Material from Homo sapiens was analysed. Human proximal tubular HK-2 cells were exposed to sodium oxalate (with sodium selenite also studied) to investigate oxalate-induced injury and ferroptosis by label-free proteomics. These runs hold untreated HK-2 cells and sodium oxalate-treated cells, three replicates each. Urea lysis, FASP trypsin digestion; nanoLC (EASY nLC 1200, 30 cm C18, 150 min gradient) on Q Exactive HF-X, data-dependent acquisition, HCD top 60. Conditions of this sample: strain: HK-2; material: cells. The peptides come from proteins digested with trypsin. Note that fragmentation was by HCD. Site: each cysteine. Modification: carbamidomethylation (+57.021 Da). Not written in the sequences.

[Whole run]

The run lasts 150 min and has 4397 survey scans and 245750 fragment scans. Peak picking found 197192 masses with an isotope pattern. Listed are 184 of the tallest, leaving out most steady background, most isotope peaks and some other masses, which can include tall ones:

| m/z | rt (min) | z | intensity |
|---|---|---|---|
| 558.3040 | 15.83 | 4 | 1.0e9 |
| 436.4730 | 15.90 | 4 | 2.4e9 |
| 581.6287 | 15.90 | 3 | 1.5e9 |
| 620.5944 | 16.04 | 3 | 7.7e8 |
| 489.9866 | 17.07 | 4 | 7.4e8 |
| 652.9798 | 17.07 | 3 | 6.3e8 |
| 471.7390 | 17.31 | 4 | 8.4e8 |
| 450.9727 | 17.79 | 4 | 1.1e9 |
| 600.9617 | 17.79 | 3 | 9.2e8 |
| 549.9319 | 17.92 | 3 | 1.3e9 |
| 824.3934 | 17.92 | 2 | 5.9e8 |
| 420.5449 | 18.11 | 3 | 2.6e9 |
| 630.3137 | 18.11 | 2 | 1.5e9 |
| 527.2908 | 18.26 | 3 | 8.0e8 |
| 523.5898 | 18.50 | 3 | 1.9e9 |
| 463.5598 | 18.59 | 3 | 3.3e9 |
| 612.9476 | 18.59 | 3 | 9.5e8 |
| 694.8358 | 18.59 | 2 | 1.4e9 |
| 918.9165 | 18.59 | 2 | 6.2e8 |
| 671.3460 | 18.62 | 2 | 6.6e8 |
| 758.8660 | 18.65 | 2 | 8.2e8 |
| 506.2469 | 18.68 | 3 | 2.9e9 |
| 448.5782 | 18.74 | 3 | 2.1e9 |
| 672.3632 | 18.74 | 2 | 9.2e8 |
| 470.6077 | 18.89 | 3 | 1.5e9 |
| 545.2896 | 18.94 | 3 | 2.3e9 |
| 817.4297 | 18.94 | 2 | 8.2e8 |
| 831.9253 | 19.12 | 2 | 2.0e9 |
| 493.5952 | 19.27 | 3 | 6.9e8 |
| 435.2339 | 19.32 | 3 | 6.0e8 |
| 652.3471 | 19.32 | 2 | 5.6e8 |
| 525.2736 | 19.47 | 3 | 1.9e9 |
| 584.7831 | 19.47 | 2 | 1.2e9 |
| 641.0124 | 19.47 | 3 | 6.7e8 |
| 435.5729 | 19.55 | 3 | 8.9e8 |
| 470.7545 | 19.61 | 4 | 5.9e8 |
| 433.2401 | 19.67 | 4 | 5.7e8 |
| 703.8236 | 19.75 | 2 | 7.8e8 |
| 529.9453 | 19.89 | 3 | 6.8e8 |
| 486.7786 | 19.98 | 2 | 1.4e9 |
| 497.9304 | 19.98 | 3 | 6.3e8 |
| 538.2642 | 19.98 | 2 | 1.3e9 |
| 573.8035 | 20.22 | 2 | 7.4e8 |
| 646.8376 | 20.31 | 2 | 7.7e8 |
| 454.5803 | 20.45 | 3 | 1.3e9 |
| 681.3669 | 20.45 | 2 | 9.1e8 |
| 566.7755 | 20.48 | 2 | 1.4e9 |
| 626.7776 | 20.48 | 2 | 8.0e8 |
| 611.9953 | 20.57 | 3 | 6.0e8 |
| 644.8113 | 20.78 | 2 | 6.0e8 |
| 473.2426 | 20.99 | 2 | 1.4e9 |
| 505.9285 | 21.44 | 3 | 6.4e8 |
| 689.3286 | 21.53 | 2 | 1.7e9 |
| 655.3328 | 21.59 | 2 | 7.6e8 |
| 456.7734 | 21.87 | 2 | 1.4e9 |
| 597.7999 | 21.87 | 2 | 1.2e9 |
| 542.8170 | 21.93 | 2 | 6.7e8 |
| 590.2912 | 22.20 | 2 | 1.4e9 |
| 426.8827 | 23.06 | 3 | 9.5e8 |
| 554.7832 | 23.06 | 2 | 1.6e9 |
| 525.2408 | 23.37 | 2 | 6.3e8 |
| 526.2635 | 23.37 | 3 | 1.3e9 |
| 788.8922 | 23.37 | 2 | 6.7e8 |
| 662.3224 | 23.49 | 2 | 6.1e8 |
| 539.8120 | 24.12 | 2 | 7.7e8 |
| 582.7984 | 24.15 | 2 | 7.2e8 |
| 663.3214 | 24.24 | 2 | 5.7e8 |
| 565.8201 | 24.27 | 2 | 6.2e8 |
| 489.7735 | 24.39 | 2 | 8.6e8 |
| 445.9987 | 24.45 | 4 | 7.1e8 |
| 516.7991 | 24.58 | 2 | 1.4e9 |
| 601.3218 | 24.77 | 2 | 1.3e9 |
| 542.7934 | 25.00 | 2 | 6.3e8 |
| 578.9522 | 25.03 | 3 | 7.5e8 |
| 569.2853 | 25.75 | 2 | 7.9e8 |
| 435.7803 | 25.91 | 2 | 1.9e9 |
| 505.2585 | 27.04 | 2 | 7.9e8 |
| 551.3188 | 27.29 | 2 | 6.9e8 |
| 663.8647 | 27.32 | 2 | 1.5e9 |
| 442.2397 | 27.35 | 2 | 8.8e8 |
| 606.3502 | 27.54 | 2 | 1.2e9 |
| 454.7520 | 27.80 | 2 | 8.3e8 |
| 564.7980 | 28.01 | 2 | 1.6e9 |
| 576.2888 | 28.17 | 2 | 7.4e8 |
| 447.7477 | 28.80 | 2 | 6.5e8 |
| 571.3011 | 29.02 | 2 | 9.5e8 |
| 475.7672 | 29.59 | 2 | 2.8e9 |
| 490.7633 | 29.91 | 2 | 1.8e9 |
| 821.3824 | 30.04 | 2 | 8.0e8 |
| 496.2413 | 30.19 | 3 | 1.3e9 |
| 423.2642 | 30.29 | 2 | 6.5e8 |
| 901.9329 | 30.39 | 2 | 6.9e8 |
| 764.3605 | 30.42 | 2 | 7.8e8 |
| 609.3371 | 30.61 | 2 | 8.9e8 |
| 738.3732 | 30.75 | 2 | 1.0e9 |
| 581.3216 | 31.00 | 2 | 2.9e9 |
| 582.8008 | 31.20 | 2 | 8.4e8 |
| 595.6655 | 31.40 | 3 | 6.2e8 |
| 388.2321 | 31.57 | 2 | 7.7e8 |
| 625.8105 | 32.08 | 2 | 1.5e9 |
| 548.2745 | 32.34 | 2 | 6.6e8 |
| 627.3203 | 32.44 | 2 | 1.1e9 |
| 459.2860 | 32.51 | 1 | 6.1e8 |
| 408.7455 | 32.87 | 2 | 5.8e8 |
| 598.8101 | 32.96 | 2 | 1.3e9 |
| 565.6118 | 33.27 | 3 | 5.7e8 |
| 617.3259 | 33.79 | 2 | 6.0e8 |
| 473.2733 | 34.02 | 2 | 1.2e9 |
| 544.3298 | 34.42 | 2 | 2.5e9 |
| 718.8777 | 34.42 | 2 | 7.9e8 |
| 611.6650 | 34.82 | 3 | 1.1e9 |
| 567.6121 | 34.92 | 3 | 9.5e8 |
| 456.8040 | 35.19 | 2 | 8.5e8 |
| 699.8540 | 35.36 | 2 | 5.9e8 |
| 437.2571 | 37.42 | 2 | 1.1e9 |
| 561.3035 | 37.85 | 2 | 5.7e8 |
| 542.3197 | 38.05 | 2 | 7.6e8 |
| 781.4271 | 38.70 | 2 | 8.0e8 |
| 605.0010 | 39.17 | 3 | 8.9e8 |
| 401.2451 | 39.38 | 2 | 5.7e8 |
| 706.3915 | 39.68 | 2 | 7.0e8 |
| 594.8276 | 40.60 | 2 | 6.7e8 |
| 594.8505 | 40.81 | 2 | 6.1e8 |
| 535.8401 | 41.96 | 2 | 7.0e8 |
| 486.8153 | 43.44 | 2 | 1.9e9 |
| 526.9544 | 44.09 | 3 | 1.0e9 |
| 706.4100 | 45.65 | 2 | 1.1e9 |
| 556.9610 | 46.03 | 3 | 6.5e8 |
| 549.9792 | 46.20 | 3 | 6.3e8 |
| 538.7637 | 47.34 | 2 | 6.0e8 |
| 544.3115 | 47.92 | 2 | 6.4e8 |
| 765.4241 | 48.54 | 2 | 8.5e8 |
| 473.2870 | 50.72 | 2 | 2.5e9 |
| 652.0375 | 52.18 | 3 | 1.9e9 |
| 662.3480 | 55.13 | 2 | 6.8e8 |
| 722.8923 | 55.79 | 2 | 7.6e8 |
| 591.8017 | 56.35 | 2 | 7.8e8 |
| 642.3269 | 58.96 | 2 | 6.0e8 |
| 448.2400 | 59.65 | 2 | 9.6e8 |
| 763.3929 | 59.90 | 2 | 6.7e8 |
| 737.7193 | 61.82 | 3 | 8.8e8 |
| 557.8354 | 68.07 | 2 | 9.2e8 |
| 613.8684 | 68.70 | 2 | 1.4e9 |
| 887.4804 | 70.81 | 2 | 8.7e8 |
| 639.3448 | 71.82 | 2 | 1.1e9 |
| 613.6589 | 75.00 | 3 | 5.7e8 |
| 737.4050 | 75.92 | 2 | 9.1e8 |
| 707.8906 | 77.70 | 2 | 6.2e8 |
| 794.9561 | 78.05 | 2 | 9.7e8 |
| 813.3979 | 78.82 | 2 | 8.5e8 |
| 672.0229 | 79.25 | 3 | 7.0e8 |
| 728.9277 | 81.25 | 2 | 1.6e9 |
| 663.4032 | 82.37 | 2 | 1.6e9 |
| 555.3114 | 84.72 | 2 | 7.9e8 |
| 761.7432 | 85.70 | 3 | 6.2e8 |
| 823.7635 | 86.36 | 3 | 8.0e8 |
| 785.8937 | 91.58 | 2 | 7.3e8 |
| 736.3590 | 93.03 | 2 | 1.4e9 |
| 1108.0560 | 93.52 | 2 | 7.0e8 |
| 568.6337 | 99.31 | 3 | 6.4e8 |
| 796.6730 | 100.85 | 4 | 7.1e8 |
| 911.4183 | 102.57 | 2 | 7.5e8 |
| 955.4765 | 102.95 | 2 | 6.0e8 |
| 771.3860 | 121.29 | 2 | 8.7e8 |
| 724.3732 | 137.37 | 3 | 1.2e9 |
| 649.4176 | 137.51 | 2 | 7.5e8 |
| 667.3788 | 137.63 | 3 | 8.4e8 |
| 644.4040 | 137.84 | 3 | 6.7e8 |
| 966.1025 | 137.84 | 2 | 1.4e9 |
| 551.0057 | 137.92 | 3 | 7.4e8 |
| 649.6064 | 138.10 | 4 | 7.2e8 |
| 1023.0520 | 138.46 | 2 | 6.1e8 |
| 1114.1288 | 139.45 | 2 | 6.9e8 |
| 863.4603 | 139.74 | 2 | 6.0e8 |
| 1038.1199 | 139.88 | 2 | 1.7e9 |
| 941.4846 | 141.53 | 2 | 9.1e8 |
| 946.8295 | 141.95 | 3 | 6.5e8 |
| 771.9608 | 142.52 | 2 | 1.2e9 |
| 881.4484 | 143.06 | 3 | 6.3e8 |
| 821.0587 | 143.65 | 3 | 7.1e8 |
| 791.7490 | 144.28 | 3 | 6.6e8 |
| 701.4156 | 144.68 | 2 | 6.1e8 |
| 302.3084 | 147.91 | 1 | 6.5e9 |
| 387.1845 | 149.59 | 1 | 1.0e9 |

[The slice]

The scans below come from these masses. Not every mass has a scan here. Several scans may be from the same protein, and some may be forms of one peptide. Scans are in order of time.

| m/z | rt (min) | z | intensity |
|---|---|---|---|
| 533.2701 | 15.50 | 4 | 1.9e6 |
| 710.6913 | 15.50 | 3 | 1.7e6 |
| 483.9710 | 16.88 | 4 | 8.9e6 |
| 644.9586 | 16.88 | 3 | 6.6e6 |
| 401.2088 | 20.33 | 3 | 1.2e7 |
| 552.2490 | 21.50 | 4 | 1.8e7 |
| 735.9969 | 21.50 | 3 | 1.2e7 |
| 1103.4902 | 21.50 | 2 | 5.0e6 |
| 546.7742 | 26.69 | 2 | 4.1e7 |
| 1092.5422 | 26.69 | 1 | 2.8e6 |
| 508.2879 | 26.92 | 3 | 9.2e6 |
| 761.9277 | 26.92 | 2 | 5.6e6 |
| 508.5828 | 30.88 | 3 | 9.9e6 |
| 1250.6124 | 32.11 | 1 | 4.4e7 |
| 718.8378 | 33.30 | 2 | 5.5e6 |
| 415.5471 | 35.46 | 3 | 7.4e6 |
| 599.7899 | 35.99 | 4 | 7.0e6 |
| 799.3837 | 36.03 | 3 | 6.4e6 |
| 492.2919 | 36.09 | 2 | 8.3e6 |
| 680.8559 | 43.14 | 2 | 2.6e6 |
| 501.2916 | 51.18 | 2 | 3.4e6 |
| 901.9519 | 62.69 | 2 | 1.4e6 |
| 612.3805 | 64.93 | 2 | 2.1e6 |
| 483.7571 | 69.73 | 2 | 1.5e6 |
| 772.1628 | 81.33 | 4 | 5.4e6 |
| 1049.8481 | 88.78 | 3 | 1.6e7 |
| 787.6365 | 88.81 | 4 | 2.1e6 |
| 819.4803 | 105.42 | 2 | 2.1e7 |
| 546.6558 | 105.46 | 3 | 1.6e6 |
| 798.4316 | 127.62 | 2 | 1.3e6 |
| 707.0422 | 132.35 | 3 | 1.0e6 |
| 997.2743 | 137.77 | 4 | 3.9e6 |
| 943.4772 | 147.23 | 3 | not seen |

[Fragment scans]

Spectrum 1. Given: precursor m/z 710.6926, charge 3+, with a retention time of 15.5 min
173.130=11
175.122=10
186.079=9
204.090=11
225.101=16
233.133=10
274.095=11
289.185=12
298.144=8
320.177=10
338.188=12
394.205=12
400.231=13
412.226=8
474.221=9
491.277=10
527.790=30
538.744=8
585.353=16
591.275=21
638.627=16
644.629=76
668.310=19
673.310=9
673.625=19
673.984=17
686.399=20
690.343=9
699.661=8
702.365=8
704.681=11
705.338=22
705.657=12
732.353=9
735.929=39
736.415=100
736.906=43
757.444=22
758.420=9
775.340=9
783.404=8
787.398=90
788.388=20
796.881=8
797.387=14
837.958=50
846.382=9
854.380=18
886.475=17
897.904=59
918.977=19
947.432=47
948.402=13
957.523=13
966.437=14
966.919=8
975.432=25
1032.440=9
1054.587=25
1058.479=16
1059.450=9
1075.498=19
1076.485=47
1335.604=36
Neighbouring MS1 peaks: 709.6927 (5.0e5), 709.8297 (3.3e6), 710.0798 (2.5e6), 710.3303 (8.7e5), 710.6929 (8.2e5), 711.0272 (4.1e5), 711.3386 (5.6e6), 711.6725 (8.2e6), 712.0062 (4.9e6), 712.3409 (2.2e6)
Fragment assignments:
1076.485,b9+
947.432,a8+
527.790,y10++
975.432,b8+
1054.587,y10+
757.444,y7+
686.399,y6+
886.475,y8+
1058.479,b9-H2O+
585.353,y5+
957.523,y9+
400.231,y3+
173.130,a2+
704.681,parent-H2O+++
175.122,y1+
1059.450,b9-NH3+
775.340,b6+
846.382,b7+
538.744,b9++
298.144,int(PAE)
Likeliest peptide: SLCREEAETPAEATGKPQR
Confidence: firm
Protein: Protein KRI1 homolog (KRI1, Q8N9T8)

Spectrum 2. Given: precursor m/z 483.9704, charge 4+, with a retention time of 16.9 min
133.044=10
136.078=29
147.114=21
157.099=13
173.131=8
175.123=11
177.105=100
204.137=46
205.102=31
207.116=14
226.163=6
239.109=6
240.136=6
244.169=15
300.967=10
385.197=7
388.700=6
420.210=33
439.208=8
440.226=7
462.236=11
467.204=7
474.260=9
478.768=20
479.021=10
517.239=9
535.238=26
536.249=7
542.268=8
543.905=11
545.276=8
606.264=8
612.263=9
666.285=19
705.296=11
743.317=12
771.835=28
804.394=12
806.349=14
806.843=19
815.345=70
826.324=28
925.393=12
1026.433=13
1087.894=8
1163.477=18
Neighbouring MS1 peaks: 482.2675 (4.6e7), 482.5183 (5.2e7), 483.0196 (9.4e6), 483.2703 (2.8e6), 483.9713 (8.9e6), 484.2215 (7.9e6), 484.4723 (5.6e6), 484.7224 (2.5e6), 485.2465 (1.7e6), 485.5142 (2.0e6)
Fragment assignments:
815.345,y15++
204.137,y2+
420.210,y4+
771.835,y14++
826.324,y7+
535.238,y5+
147.114,y1+
806.843,y15-NH3++
666.285,y6+
1163.477,y10+
806.349,y15-H2O++
157.099,b2+
1026.433,y9+
925.393,y8+
743.317,y13++
543.905,y15+++
133.044,immonium C(cam)
517.239,y5-H2O+
545.276,b11-H2O++
Likeliest peptide: VGFSGGQHHTVCMDSEGK
Confidence: firm
Protein: Regulator of chromosome condensation (RCC1, P18754)

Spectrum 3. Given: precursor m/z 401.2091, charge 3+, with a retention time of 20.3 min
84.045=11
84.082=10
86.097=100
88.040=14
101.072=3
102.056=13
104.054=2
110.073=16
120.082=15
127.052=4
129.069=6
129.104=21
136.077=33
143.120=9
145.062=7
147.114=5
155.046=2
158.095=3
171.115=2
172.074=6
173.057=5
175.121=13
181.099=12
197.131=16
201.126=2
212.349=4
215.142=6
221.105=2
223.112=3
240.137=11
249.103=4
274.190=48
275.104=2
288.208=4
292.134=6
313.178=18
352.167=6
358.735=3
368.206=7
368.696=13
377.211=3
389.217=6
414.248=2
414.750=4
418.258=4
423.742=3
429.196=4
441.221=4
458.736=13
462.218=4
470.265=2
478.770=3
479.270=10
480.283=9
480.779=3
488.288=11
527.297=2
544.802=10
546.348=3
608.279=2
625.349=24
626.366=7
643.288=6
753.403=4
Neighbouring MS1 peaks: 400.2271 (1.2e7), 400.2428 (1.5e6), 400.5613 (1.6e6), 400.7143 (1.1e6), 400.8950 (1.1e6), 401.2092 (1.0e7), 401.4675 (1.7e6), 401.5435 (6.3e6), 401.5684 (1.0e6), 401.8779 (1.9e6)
Fragment assignments:
86.097,immonium L/I
274.190,y2+
136.077,immonium Y
625.349,y5+
313.178,y5++
110.073,immonium H
88.040,a1+
175.121,y1+
458.736,y7++
368.696,y6-NH3++
84.045,immonium Q-NH3
488.288,y4+
143.120,int(GI-CO)
145.062,a2+
368.206,y6-H2O++
389.217,y3+
292.134,int(YQ)
352.167,int(HVD)
173.057,b2+
429.196,int(YQH)
753.403,y6+
101.072,immonium Q
377.211,y6++
158.095,y1-NH3+
155.046,b2-H2O+
171.115,int(GI)
Likeliest peptide: DGIYQHVDVR
Confidence: firm
Protein: Transcription elongation factor SPT6 (SUPT6H, Q7KZ85)

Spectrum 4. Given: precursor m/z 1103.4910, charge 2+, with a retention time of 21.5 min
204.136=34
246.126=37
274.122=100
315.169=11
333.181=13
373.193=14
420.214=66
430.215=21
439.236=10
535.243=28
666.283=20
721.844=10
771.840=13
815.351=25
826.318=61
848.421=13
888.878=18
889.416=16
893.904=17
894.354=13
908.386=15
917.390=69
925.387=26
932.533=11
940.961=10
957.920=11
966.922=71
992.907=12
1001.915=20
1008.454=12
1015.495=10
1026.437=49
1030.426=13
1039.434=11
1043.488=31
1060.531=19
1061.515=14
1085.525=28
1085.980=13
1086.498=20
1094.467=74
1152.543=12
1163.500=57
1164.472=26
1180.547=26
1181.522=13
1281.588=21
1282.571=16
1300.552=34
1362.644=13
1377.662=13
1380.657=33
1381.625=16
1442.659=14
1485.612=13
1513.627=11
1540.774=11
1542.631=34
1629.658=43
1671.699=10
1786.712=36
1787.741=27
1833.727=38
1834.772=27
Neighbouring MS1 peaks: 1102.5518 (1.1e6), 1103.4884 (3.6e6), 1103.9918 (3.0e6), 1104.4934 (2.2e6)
Compared with scan 2, this peptide measures about 273.11 Da heavier. The peaks in common include that scan's y5+, y6+, y7+, y8+, y9+, y10+, y14++ and y15++. Moved by the same mass: scan 2's b2+ to 430.215 (b4+ here).
Fragment assignments:
274.122,b2+
1094.467,parent-H2O++
966.922,y18++
917.390,y17++
420.214,y4+
826.318,y7+
1163.500,y10+
1026.437,y9+
1629.658,y15+
246.126,a2+
1786.712,b16+
1300.552,y11+
1542.631,y14+
204.136,y2+
1380.657,b13+
1043.488,b10+
535.243,y5+
925.387,y8+
1180.547,b11+
815.351,y15++
1281.588,b12+
430.215,b4+
1001.915,b18++
666.283,y6+
888.878,y16++
908.386,y17-H2O++
373.193,b3+
1485.612,y13+
1030.426,b19++
771.840,y14++
1362.644,b13-H2O+
333.181,y3+
1152.543,a11+
992.907,b18-H2O++
957.920,y18-H2O++
315.169,y3-H2O+
1671.699,b15+
Likeliest peptide: SWVGFSGGQHHTVCMDSEGK
Confidence: firm
Protein: Regulator of chromosome condensation (RCC1, P18754)

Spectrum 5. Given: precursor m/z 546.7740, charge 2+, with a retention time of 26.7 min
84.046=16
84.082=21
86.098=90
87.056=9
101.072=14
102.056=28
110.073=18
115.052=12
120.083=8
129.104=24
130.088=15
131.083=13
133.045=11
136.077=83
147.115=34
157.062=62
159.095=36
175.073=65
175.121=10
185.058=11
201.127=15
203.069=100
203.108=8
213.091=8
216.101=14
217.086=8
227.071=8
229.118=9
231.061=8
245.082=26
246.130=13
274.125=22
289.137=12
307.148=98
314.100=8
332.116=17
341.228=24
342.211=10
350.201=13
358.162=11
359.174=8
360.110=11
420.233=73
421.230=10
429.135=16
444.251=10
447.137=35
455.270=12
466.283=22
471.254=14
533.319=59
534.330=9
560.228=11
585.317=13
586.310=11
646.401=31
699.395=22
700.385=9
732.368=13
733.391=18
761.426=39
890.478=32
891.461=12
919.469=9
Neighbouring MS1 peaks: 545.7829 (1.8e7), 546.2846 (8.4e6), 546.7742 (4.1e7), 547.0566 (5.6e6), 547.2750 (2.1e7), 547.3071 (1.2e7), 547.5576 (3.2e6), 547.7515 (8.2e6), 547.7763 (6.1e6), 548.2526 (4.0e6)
Fragment assignments:
203.069,b2+
86.098,immonium L/I
420.233,y3+
175.073,a2+
533.319,y4+
761.426,y6+
447.137,b4+
147.115,y1+
890.478,y7+
646.401,y5+
102.056,immonium E
129.104,y1-H2O+
84.082,immonium K-NH3
332.116,b3+
429.135,b4-H2O+
84.046,immonium E-H2O
130.088,y1-NH3+
471.254,int(EDIL)
560.228,b5+
360.110,int(DED)
133.045,immonium C(cam)
185.058,b2-H2O+
314.100,b3-H2O+
Likeliest peptide: SDEDILCLK
Confidence: good
Also possible: SDEDILLCK (speculative)
These differ by one swap of neighbours.
Protein: Transcription elongation factor SPT6 (SUPT6H, Q7KZ85)

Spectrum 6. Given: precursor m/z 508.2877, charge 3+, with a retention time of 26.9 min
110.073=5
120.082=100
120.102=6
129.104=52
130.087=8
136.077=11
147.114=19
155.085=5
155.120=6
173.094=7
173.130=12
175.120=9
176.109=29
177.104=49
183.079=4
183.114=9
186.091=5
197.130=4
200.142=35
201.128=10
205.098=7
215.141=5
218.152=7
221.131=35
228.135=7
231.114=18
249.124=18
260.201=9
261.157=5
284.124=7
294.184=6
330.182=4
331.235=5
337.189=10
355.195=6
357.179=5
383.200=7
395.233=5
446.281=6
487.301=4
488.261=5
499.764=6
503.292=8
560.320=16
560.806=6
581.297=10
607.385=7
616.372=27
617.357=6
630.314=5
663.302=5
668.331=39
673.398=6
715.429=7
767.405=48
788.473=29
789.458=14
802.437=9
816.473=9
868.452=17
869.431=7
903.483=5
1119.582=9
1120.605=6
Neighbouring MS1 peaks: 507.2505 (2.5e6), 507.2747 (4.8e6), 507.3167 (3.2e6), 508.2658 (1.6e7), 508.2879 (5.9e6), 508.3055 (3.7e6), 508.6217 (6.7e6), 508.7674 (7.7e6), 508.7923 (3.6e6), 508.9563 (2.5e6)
Fragment assignments:
120.082,immonium F
129.104,y1-H2O+
177.104,a2+
200.142,y2-H2O+
147.114,y1+
136.077,immonium Y
201.128,y2-NH3+
130.087,y1-NH3+
607.385,y5+
218.152,y2+
205.098,b2+
331.235,y3+
330.182,b7++
Likeliest peptide: GFAKPGTEQYLLAK
Confidence: good
Protein: Sorting nexin-9 (SNX9, Q9Y5X1)

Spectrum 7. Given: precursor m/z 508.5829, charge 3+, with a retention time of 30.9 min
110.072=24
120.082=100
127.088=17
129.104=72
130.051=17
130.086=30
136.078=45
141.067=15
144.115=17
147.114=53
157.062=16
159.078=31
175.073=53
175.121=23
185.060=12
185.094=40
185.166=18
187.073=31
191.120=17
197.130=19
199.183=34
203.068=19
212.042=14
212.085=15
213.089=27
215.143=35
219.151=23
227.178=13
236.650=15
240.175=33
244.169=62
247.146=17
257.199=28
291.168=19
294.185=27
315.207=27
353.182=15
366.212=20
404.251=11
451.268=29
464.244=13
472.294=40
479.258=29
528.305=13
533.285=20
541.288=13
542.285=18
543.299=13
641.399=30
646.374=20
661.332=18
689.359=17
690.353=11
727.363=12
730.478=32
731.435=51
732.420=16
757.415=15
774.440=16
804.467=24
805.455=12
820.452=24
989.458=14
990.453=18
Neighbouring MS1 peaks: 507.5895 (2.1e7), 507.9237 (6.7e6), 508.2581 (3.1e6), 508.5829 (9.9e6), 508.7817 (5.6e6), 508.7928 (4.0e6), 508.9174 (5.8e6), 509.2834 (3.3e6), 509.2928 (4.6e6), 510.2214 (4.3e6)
Fragment assignments:
120.082,immonium F
129.104,y1-H2O+
175.073,a2+
147.114,y1+
136.078,immonium Y
130.086,y1-NH3+
479.258,y8++
294.185,y2+
820.452,y7+
110.072,immonium H
203.068,b2+
661.332,y11++
185.060,b2-H2O+
Likeliest peptide: DSSNYHGQDLLFK
Confidence: fair
Protein: Melanotransferrin (MELTF, P08582), if the peptide is right

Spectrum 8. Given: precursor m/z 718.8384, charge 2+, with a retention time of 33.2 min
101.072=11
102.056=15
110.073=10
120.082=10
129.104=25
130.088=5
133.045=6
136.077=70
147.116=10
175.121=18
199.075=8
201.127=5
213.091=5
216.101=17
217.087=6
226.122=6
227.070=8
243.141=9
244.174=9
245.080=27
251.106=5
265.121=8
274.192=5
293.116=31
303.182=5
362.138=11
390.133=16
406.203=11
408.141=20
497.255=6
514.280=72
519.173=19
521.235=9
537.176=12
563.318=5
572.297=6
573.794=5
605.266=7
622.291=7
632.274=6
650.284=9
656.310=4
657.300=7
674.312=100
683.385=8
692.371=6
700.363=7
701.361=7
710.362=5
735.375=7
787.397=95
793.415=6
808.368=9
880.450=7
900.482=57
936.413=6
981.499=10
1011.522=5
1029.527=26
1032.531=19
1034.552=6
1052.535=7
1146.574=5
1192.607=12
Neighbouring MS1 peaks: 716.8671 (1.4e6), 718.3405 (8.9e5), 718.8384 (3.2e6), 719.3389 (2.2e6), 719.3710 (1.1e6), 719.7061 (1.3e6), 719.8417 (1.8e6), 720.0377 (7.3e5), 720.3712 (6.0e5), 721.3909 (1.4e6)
Fragment assignments:
674.312,y6+
787.397,y7+
514.280,y5+
136.077,immonium Y
900.482,y8+
293.116,int(YE)
245.080,b2+
1029.527,y9+
408.141,b3+
519.173,b4-H2O+
175.121,y1+
390.133,b3-H2O+
102.056,a1+
406.203,int(YEL)
265.121,int(YE-CO)
227.070,b2-H2O+
217.087,a2+
497.255,y5-NH3+
133.045,immonium C(cam)
303.182,y3+
1011.522,y9-H2O+
Likeliest peptide: EDYELLCPNGAR
Confidence: firm
Protein: Melanotransferrin (MELTF, P08582)

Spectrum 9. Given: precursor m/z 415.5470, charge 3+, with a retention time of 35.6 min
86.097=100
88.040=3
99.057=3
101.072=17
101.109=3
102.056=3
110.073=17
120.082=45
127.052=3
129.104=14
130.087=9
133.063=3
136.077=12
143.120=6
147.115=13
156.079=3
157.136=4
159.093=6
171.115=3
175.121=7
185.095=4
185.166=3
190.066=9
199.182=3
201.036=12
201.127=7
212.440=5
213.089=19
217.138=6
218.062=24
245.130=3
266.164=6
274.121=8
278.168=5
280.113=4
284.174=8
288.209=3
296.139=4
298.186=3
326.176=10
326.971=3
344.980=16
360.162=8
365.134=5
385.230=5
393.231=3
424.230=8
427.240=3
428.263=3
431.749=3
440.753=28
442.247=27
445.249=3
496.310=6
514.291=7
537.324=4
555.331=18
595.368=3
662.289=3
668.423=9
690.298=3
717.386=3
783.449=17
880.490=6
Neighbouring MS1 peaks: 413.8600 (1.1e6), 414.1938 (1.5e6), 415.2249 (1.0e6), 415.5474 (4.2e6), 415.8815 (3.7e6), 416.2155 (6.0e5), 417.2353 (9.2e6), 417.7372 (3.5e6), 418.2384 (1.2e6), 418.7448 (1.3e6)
Fragment assignments:
86.097,immonium L/I
120.082,immonium F
440.753,y8++
442.247,y4+
218.062,b2+
213.089,int(PD)
555.331,y5+
783.449,y7+
110.073,immonium H
129.104,y1-H2O+
147.115,y1+
326.176,int(PDI)
668.423,y6+
130.087,y1-NH3+
190.066,a2+
424.230,y4-H2O+
284.174,y2+
360.162,int(FPD)
514.291,y9++
880.490,y8+
143.120,int(IG-CO)
266.164,y2-H2O+
217.138,int(FP-CO)
365.134,b3+
385.230,y3+
278.168,y5++
537.324,y5-H2O+
296.139,int(GTH)
185.095,int(PD-CO)
88.040,immonium D
431.749,y8-H2O++
245.130,int(FP)
101.109,immonium K
171.115,int(IG)
690.298,b6+
Likeliest peptide: GCFPDIIGTHK
Confidence: firm
Protein: Sorting nexin-9 (SNX9, Q9Y5X1)

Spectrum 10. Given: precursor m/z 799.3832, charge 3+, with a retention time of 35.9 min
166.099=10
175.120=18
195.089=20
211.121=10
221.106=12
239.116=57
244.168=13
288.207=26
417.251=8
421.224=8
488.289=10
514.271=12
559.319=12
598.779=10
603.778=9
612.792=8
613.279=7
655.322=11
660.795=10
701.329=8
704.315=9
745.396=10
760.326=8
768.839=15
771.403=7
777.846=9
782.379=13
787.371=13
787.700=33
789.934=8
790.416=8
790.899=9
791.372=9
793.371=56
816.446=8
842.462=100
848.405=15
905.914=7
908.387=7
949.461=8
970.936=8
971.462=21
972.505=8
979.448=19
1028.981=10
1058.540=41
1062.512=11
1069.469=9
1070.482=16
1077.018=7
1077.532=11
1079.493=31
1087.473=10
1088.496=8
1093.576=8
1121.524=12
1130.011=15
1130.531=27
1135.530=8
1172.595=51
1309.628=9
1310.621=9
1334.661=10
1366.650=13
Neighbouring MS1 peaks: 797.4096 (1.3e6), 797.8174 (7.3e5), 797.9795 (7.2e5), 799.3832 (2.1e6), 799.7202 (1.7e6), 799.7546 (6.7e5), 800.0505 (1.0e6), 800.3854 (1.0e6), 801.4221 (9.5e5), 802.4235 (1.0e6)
Fragment assignments:
842.462,y7+
239.116,b2+
793.371,parent-H2O+++
1172.595,y10+
1058.540,y9+
1079.493,y19++
288.207,y2+
195.089,int(GH)
979.448,y17++
175.120,y1+
1070.482,y19-H2O++
848.405,y15++
768.839,b14-H2O++
1130.011,y20++
1366.650,y12+
782.379,y14-H2O++
1121.524,y20-NH3++
559.319,y5+
221.106,b2-H2O+
655.322,y11++
1087.473,b10+
745.396,y6+
1028.981,y18++
211.121,a2+
660.795,b12-H2O++
488.289,y4+
791.372,y14++
704.315,b13-H2O++
777.846,b14++
1310.621,y11+ M+1
1069.469,b10-H2O+
603.778,b11-H2O++
1309.628,y11+
417.251,y3+
421.224,b4-H2O+
701.329,b6+
970.936,y17-NH3++
905.914,y16++
Likeliest peptide: HTTVFDNTNGHNSEPWAAELR
Confidence: firm
Protein: Melanotransferrin (MELTF, P08582)

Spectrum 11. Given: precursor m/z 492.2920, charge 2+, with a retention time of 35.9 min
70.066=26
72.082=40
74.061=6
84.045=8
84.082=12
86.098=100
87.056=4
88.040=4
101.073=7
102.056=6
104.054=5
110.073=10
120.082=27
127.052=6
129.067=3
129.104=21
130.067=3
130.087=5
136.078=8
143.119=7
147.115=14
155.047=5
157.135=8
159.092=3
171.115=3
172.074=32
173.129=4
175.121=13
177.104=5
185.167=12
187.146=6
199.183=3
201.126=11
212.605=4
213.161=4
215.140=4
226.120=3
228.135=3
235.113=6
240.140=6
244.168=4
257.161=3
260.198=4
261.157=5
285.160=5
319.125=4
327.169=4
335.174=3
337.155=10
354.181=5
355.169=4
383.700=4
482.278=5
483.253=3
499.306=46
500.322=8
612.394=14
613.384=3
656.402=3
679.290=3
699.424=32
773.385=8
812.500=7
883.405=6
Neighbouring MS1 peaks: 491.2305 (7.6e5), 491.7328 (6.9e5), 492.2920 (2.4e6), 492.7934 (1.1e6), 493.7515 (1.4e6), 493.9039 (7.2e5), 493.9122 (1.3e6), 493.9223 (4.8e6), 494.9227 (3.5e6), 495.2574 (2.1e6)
Fragment assignments:
86.098,immonium L/I
499.306,y4+
172.074,b2+
699.424,y6+
70.066,immonium P
612.394,y5+
175.121,y1+
201.126,int(LS)
812.500,y7+
482.278,y4-NH3+
155.047,b2-NH3+
354.181,b4-H2O+
285.160,b3+
355.169,b4-NH3+
87.056,immonium N
173.129,int(LS-CO)
257.161,a3+
228.135,int(NL)
Likeliest peptide: GNLSLPLNR
Confidence: firm
Protein: NAD kinase 2, mitochondrial (NADK2, Q4G0N4)

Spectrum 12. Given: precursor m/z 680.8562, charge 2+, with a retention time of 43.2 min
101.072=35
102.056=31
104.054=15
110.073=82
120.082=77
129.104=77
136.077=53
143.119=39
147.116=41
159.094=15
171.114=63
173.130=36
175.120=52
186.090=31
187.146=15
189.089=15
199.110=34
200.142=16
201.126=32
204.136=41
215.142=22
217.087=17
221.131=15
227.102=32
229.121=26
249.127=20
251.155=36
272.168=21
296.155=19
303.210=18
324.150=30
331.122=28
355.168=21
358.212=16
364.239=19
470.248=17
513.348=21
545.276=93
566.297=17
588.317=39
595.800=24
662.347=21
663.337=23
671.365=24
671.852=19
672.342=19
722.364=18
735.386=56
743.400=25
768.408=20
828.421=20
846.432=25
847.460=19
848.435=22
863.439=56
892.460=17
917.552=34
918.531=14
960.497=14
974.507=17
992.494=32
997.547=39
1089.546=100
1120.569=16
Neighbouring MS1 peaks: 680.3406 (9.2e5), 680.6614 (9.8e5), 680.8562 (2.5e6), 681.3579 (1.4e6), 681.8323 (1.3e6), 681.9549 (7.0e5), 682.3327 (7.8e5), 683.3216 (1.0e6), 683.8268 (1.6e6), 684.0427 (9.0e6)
Fragment assignments:
1089.546,y9+
545.276,y9++
120.082,immonium F
171.114,b2+
735.386,y6+
863.439,y7+
175.120,y1+
143.119,a2+
588.317,y5+
101.072,immonium Q
992.494,y8+
102.056,immonium E
595.800,y10++
355.168,int(PEQ)
672.342,parent-NH3++
671.852,parent-H2O++
Likeliest peptide: GLTPEQFGENLR
Confidence: firm
Protein: Transcription elongation factor SPT6 (SUPT6H, Q7KZ85)

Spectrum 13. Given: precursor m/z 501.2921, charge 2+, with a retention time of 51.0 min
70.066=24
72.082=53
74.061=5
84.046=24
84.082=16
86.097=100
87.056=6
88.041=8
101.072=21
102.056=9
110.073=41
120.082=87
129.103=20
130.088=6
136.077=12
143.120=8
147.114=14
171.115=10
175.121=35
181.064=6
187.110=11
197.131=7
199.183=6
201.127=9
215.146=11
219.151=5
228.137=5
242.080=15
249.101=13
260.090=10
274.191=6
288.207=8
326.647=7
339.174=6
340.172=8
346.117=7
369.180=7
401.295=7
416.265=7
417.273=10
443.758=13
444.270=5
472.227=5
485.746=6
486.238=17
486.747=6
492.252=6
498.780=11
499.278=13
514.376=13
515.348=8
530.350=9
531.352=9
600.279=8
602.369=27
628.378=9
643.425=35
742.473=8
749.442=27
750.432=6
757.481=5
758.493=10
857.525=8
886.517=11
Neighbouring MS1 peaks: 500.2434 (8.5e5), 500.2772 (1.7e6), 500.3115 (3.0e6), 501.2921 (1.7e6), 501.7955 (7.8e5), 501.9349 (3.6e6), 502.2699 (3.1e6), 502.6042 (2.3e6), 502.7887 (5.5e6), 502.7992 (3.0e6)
Fragment assignments:
86.097,immonium L/I
72.082,immonium V
643.425,y5+
175.121,y1+
84.046,immonium E-H2O
242.080,b3-H2O+
514.376,y4+
260.090,b3+
102.056,immonium E
857.525,y7+
88.041,immonium D
288.207,y2+
401.295,y3+
Likeliest peptide: GSDVELLLR
Confidence: firm
Protein: Complex III assembly factor LYRM7 (LYRM7, Q5U5X0)

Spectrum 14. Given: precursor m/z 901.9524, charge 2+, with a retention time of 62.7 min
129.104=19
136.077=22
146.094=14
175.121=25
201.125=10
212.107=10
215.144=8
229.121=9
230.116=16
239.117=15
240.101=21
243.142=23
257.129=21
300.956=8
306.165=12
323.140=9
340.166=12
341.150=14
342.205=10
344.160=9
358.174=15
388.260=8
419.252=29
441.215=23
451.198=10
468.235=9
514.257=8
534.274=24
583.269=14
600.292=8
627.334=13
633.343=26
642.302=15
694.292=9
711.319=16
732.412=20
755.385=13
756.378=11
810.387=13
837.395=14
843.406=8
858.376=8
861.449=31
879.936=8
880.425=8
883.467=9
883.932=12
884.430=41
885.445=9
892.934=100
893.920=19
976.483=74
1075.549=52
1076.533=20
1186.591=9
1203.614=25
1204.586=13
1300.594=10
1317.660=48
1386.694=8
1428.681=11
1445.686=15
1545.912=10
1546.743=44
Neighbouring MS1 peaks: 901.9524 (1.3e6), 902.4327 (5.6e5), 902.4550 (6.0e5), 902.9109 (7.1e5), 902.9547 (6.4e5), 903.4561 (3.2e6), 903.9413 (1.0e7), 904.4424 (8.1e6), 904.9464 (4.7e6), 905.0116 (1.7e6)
Fragment assignments:
892.934,parent-H2O++
976.483,y8+
1075.549,y9+
1317.660,y11+
1546.743,y13+
861.449,y7+
419.252,y3+
633.343,y5+
1203.614,y10+
175.121,y1+
534.274,y4+
257.129,b2+
240.101,b2-NH3+
732.412,y6+
711.319,b6-NH3+
230.116,int(QT)
358.174,b3+
239.117,b2-H2O+
341.150,b3-NH3+
810.387,b7-NH3+
306.165,y2+
340.166,b3-H2O+
1428.681,y12-NH3+
201.125,int(EV-CO)
229.121,int(EV)
344.160,int(TQN)
1186.591,y10-NH3+
Likeliest peptide: QQTQNQVDEVVDIMR
Confidence: firm
Protein: Vesicle-associated membrane protein 3 (VAMP3, Q15836)

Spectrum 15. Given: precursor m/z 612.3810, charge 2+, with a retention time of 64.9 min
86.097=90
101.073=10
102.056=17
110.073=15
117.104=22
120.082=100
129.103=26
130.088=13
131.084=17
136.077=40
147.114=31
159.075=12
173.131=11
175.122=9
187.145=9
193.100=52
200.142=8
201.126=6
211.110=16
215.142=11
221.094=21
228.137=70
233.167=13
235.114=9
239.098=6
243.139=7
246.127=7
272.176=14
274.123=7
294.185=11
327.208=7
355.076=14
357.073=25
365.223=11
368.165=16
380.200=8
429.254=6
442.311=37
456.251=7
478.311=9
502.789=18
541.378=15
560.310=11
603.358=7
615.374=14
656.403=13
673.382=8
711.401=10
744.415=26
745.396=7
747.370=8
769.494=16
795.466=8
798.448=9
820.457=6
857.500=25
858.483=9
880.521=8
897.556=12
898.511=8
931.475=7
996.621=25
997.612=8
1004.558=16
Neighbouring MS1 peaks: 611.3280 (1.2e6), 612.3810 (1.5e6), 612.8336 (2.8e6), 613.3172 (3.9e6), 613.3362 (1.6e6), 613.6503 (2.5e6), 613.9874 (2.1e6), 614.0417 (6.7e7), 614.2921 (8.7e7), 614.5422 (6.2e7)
Fragment assignments:
86.097,immonium L/I
228.137,b2+
442.311,y4+
147.114,y1+
129.103,y1-H2O+
996.621,y9+
211.110,b2-NH3+
769.494,y7+
541.378,y5+
130.088,y1-NH3+
656.403,y6+
897.556,y8+
101.073,immonium Q
880.521,y8-NH3+
200.142,a2+
456.251,int(VQLD)
327.208,b3+
Likeliest peptide: VQVQLDVPVVK
Confidence: firm
Protein: Regulator of chromosome condensation (RCC1, P18754)

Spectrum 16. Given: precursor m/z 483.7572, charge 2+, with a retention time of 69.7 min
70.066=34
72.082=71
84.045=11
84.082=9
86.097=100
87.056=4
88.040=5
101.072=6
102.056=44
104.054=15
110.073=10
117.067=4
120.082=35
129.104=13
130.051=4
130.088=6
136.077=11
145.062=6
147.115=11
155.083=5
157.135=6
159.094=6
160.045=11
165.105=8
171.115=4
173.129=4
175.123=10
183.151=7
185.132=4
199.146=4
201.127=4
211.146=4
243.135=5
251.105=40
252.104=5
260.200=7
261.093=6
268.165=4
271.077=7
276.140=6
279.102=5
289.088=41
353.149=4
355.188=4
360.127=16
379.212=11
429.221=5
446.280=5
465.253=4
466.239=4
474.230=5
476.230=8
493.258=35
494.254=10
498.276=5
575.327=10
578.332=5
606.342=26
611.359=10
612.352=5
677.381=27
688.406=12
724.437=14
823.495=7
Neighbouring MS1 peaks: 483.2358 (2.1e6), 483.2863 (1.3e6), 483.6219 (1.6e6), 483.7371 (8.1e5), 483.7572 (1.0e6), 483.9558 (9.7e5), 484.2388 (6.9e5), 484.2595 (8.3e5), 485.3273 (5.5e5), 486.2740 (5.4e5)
Fragment assignments:
86.097,immonium L/I
102.056,immonium E
251.105,a2+
129.104,y1-H2O+
688.406,y5+
136.077,immonium Y
147.115,y1+
84.045,immonium E-H2O
575.327,y4+
84.082,immonium K-NH3
260.200,y2+
130.088,y1-NH3+
261.093,b2-H2O+
159.094,immonium W
429.221,int(IEW)
88.040,a1+
279.102,b2+
446.280,y3+
Likeliest peptide: DYIEWLK
Confidence: fair
Protein: Protein KRI1 homolog (KRI1, Q8N9T8), if the peptide is right

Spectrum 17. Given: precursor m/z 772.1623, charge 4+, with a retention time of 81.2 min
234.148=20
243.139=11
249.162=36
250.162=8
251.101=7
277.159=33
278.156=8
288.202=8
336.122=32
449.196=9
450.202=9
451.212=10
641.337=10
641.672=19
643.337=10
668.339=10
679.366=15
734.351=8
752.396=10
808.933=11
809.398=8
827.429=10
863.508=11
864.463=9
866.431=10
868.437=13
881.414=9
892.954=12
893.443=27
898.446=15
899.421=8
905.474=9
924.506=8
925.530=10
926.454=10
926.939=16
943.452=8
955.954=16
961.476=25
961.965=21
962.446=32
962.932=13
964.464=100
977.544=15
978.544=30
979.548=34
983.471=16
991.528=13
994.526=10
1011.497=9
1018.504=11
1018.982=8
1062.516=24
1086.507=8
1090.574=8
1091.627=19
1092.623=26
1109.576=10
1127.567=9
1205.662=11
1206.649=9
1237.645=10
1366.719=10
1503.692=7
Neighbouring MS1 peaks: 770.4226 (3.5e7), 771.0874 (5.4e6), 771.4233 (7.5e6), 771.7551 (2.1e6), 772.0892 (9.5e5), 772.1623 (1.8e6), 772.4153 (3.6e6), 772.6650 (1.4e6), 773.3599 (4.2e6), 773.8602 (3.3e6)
Fragment assignments:
249.162,a2+
277.159,b2+
868.437,y7+
643.337,y16+++
866.431,y14++
1237.645,y10+
1109.576,y9+
Likeliest peptide: LYLEGTGINPVPVDLHEQQLSLNQHNR as its M+1 isotope
Confidence: speculative
Protein: NAD kinase 2, mitochondrial (NADK2, Q4G0N4), if the peptide is right

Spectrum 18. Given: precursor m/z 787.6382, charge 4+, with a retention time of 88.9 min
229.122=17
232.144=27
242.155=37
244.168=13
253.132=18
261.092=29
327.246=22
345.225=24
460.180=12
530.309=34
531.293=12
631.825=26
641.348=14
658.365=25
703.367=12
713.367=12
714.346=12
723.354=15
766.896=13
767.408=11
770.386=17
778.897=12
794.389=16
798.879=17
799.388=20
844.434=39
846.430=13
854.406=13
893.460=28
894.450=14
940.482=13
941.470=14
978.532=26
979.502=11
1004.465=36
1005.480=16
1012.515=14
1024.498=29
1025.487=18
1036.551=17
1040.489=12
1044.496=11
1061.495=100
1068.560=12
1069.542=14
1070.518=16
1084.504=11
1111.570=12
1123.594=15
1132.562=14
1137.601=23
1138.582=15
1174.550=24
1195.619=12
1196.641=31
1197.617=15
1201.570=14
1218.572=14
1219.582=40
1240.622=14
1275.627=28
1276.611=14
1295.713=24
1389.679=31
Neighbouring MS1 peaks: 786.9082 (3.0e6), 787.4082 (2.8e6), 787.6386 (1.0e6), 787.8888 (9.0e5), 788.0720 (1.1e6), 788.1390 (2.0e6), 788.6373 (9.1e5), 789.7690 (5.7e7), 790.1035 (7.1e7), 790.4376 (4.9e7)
Fragment assignments:
1061.495,y10+
844.434,y8+
1004.465,y9+
530.309,y5+
1024.498,b10+
1275.627,y12+
893.460,b9+
232.144,y2+
658.365,y6+
345.225,y3+
1174.550,y11+
1137.601,b11+
798.879,b16++
770.386,y7-NH3+
794.389,b8+
723.354,y27++++
641.348,y6-NH3+
846.430,b17-H2O++
Likeliest peptide: VASGNDHLVMLTADGDLYTLGCGEQGQLGR
Confidence: good
Protein: Regulator of chromosome condensation (RCC1, P18754)

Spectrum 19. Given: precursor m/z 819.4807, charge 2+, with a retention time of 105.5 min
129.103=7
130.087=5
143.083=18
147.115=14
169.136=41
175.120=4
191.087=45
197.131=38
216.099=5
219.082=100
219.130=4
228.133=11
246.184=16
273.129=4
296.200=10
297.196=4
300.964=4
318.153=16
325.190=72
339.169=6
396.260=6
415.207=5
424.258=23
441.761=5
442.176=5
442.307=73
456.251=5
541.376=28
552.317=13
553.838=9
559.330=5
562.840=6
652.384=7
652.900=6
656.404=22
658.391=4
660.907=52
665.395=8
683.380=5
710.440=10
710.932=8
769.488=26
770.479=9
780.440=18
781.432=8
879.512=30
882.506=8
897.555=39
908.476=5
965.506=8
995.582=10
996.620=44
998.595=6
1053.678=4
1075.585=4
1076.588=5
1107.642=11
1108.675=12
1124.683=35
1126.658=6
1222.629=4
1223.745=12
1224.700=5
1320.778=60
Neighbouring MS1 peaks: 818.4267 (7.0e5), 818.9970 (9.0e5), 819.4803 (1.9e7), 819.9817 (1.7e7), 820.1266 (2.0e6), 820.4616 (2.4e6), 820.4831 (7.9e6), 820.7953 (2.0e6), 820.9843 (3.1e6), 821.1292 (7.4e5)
Against scan 15, the neutral mass is about 414.20 Da heavier. The peaks in common include that scan's y1+, y4+, y5+, y6+, y7+, y8+ and y9+.
Fragment assignments:
219.082,b2+
442.307,y4+
325.190,int(PVQ)
660.907,y12++
191.087,a2+
996.620,y9+
169.136,int(VP-CO)
897.555,y8+
197.131,int(VP)
1124.683,y10+
541.376,y5+
769.488,y7+
424.258,int(VPVQ)
656.404,y6+
246.184,y2+
318.153,b3+
147.115,y1+
552.317,int(PVQVQ)
1223.745,y11+
1107.642,y10-NH3+
296.200,int(VPV)
710.440,y13++
553.838,y10-H2O++
129.103,y1-H2O+
652.384,y12-NH3++
562.840,y10++
456.251,int(VQLD)
130.087,y1-NH3+
415.207,b4+
Likeliest peptide: SMVPVQVQLDVPVVK
Confidence: firm
Protein: Regulator of chromosome condensation (RCC1, P18754)

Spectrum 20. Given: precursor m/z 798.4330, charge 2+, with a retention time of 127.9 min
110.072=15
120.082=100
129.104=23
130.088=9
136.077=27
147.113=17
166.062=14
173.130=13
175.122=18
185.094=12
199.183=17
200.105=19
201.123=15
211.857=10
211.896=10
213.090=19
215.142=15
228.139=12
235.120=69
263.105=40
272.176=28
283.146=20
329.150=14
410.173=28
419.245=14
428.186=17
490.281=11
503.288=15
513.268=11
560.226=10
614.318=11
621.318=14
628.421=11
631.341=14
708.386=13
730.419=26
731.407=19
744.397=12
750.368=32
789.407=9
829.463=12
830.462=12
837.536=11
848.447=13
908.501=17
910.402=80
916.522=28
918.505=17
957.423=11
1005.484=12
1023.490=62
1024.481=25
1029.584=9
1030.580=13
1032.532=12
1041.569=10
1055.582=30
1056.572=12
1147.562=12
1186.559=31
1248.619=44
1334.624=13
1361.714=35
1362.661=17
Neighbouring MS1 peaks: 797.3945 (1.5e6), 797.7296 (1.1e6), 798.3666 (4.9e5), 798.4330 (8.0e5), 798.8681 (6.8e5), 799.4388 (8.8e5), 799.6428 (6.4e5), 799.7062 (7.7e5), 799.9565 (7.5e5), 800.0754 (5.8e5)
Fragment assignments:
120.082,immonium F
1055.582,y9+
410.173,b4-H2O+
136.077,immonium Y
129.104,y1-H2O+
213.090,b2+
908.501,y8+
147.113,y1+
428.186,b4+
708.386,y6+
185.094,a2+
130.088,y1-NH3+
789.407,parent-H2O++
Likeliest peptide: PDTNIFTVYGLLDK
Confidence: fair
Protein: Melanotransferrin (MELTF, P08582), if the peptide is right

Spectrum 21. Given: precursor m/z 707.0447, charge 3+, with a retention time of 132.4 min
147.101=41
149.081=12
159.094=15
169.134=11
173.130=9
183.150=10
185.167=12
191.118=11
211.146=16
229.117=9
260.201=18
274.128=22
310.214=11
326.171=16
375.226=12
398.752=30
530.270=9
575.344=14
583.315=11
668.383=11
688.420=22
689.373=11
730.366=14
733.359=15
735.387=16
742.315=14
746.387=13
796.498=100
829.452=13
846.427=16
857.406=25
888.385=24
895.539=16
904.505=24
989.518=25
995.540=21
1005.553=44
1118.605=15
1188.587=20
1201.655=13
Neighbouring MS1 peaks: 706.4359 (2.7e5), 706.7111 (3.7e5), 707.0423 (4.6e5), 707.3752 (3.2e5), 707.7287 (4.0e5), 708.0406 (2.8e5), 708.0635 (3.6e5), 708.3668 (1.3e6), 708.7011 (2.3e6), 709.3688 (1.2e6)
Fragment assignments:
1005.553,y9+
888.385,b8+
904.505,y8+
260.201,y2+
575.344,y5+
375.226,y3+
Likeliest peptide: ICLAEDEGLLTTDISIDLK
Confidence: good
Protein: Transcription elongation factor SPT6 (SUPT6H, Q7KZ85)

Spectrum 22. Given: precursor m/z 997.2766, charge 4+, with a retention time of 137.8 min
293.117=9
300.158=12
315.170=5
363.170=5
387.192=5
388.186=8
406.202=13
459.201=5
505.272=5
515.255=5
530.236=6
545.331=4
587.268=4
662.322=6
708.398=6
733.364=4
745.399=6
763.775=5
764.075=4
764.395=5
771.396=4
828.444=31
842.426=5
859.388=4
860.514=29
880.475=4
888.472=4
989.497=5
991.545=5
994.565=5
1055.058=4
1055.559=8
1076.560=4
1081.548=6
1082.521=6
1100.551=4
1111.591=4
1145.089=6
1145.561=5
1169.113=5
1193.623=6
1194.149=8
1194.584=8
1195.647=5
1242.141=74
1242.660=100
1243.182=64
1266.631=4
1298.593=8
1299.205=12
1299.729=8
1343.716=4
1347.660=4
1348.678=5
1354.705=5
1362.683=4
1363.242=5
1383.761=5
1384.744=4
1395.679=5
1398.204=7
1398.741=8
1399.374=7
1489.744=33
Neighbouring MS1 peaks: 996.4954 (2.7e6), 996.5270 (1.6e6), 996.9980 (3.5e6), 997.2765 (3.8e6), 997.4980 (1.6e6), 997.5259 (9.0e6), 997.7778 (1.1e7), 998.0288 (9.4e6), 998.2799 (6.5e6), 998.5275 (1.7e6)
Fragment assignments:
1242.141,y22++
828.444,y22+++
300.158,b3+
1055.559,y9+
708.398,y6+
1193.623,y21++
1145.089,y20++
662.322,b6+
387.192,b4+
459.201,int(ACNL)
1383.761,y12+
363.170,int(SQF)
515.255,b5+
315.170,int(VSQ)
1076.560,y19++
545.331,y5+
733.364,b7+
Likeliest peptide: AEVSQFAACNLAQIPPHAVMVRPDTNIFTVYGLLDK
Confidence: good
Protein: Melanotransferrin (MELTF, P08582)

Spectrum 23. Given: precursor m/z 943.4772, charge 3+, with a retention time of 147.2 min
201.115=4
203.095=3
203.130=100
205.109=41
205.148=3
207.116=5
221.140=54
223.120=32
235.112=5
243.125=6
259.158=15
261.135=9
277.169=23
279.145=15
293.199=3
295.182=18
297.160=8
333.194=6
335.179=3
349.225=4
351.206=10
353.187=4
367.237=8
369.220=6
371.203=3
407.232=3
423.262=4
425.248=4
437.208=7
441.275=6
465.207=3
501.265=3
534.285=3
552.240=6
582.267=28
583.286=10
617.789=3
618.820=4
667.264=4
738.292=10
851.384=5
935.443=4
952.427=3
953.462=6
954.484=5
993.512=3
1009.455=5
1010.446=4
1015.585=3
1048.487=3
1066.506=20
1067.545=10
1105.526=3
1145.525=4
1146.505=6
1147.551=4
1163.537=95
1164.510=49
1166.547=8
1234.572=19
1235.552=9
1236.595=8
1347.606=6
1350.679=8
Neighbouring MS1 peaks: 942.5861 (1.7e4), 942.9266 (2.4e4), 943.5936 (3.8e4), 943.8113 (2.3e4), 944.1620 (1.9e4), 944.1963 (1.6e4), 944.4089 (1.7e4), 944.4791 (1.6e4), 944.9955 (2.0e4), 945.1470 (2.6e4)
Fragment assignments:
1163.537,y11+
582.267,y11++
1234.572,y12+
738.292,y6+
1350.679,b13+
437.208,y3+
953.462,b8+
1146.505,y11-NH3+
552.240,y4+
441.275,int(DILV)
851.384,y7+
235.112,b2+
207.116,a2+
1009.455,y9+
667.264,y5+
1145.525,y11-H2O+
935.443,b8-H2O+
617.789,y12++
1048.487,y10-H2O+
952.427,y8+
465.207,b4+
Likeliest peptide: YAETLFDILVAGGMLAPGGTLADDMMR
Confidence: good
Protein: eIF5-mimic protein 2 (BZW1, Q7L1Q6)

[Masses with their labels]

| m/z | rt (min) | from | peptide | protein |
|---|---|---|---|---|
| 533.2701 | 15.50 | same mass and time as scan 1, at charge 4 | SLCREEAETPAEATGKPQR | KRI1 |
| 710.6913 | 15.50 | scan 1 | SLCREEAETPAEATGKPQR | KRI1 |
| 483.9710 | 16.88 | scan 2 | VGFSGGQHHTVCMDSEGK | RCC1 |
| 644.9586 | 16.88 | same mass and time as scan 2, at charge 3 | VGFSGGQHHTVCMDSEGK | RCC1 |
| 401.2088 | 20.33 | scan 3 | DGIYQHVDVR | SUPT6H |
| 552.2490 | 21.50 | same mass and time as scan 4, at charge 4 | SWVGFSGGQHHTVCMDSEGK | RCC1 |
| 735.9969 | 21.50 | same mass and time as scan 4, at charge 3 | SWVGFSGGQHHTVCMDSEGK | RCC1 |
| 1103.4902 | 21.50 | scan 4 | SWVGFSGGQHHTVCMDSEGK | RCC1 |
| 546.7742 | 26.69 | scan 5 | SDEDILCLK | SUPT6H |
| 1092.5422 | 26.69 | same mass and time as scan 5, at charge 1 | SDEDILCLK | SUPT6H |
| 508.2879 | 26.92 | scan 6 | GFAKPGTEQYLLAK | SNX9 |
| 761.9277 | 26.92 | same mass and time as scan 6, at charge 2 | GFAKPGTEQYLLAK | SNX9 |
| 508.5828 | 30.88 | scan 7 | DSSNYHGQDLLFK (uncertain) | MELTF, if the peptide is right |
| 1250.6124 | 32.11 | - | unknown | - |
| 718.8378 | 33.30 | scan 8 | EDYELLCPNGAR | MELTF |
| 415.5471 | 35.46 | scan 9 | GCFPDIIGTHK | SNX9 |
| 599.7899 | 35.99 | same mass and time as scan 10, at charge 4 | HTTVFDNTNGHNSEPWAAELR | MELTF |
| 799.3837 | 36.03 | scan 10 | HTTVFDNTNGHNSEPWAAELR | MELTF |
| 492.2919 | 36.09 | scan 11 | GNLSLPLNR | NADK2 |
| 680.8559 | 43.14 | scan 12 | GLTPEQFGENLR | SUPT6H |
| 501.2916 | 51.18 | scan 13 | GSDVELLLR | LYRM7 |
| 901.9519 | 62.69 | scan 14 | QQTQNQVDEVVDIMR | VAMP3 |
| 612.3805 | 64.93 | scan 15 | VQVQLDVPVVK | RCC1 |
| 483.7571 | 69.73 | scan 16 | DYIEWLK (uncertain) | KRI1, if the peptide is right |
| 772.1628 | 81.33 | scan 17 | LYLEGTGINPVPVDLHEQQLSLNQHNR as its M+1 isotope (only a guess) | NADK2, if the peptide is right |
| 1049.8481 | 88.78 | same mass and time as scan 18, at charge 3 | VASGNDHLVMLTADGDLYTLGCGEQGQLGR | RCC1 |
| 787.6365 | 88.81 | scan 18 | VASGNDHLVMLTADGDLYTLGCGEQGQLGR | RCC1 |
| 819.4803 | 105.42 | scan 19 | SMVPVQVQLDVPVVK | RCC1 |
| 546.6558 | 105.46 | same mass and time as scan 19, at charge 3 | SMVPVQVQLDVPVVK | RCC1 |
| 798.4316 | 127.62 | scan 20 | PDTNIFTVYGLLDK (uncertain) | MELTF, if the peptide is right |
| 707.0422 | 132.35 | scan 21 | ICLAEDEGLLTTDISIDLK | SUPT6H |
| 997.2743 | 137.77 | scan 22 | AEVSQFAACNLAQIPPHAVMVRPDTNIFTVYGLLDK | MELTF |
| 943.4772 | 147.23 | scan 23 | YAETLFDILVAGGMLAPGGTLADDMMR | BZW1 |

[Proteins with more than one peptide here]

- Scans 2, 4, 15, 18 and 19: 5 peptides of Regulator of chromosome condensation (RCC1, P18754). These scans cover residues 162-206 and 295-314 of its 421 residues.
- Scans 3, 5, 12 and 21: 4 peptides of Transcription elongation factor SPT6 (SUPT6H, Q7KZ85). These scans cover residues 540-551, 656-674, 933-941 and 1375-1384 of its 1726 residues.
- Scans 6 and 9: 2 peptides of Sorting nexin-9 (SNX9, Q9Y5X1). These scans cover residues 210-223 and 501-511 of its 595 residues.
- Scans 8, 10 and 22: 3 peptides of Melanotransferrin (MELTF, P08582). These scans cover residues 575-595 and 597-644 of its 738 residues. Scans 7 and 20 may belong here too.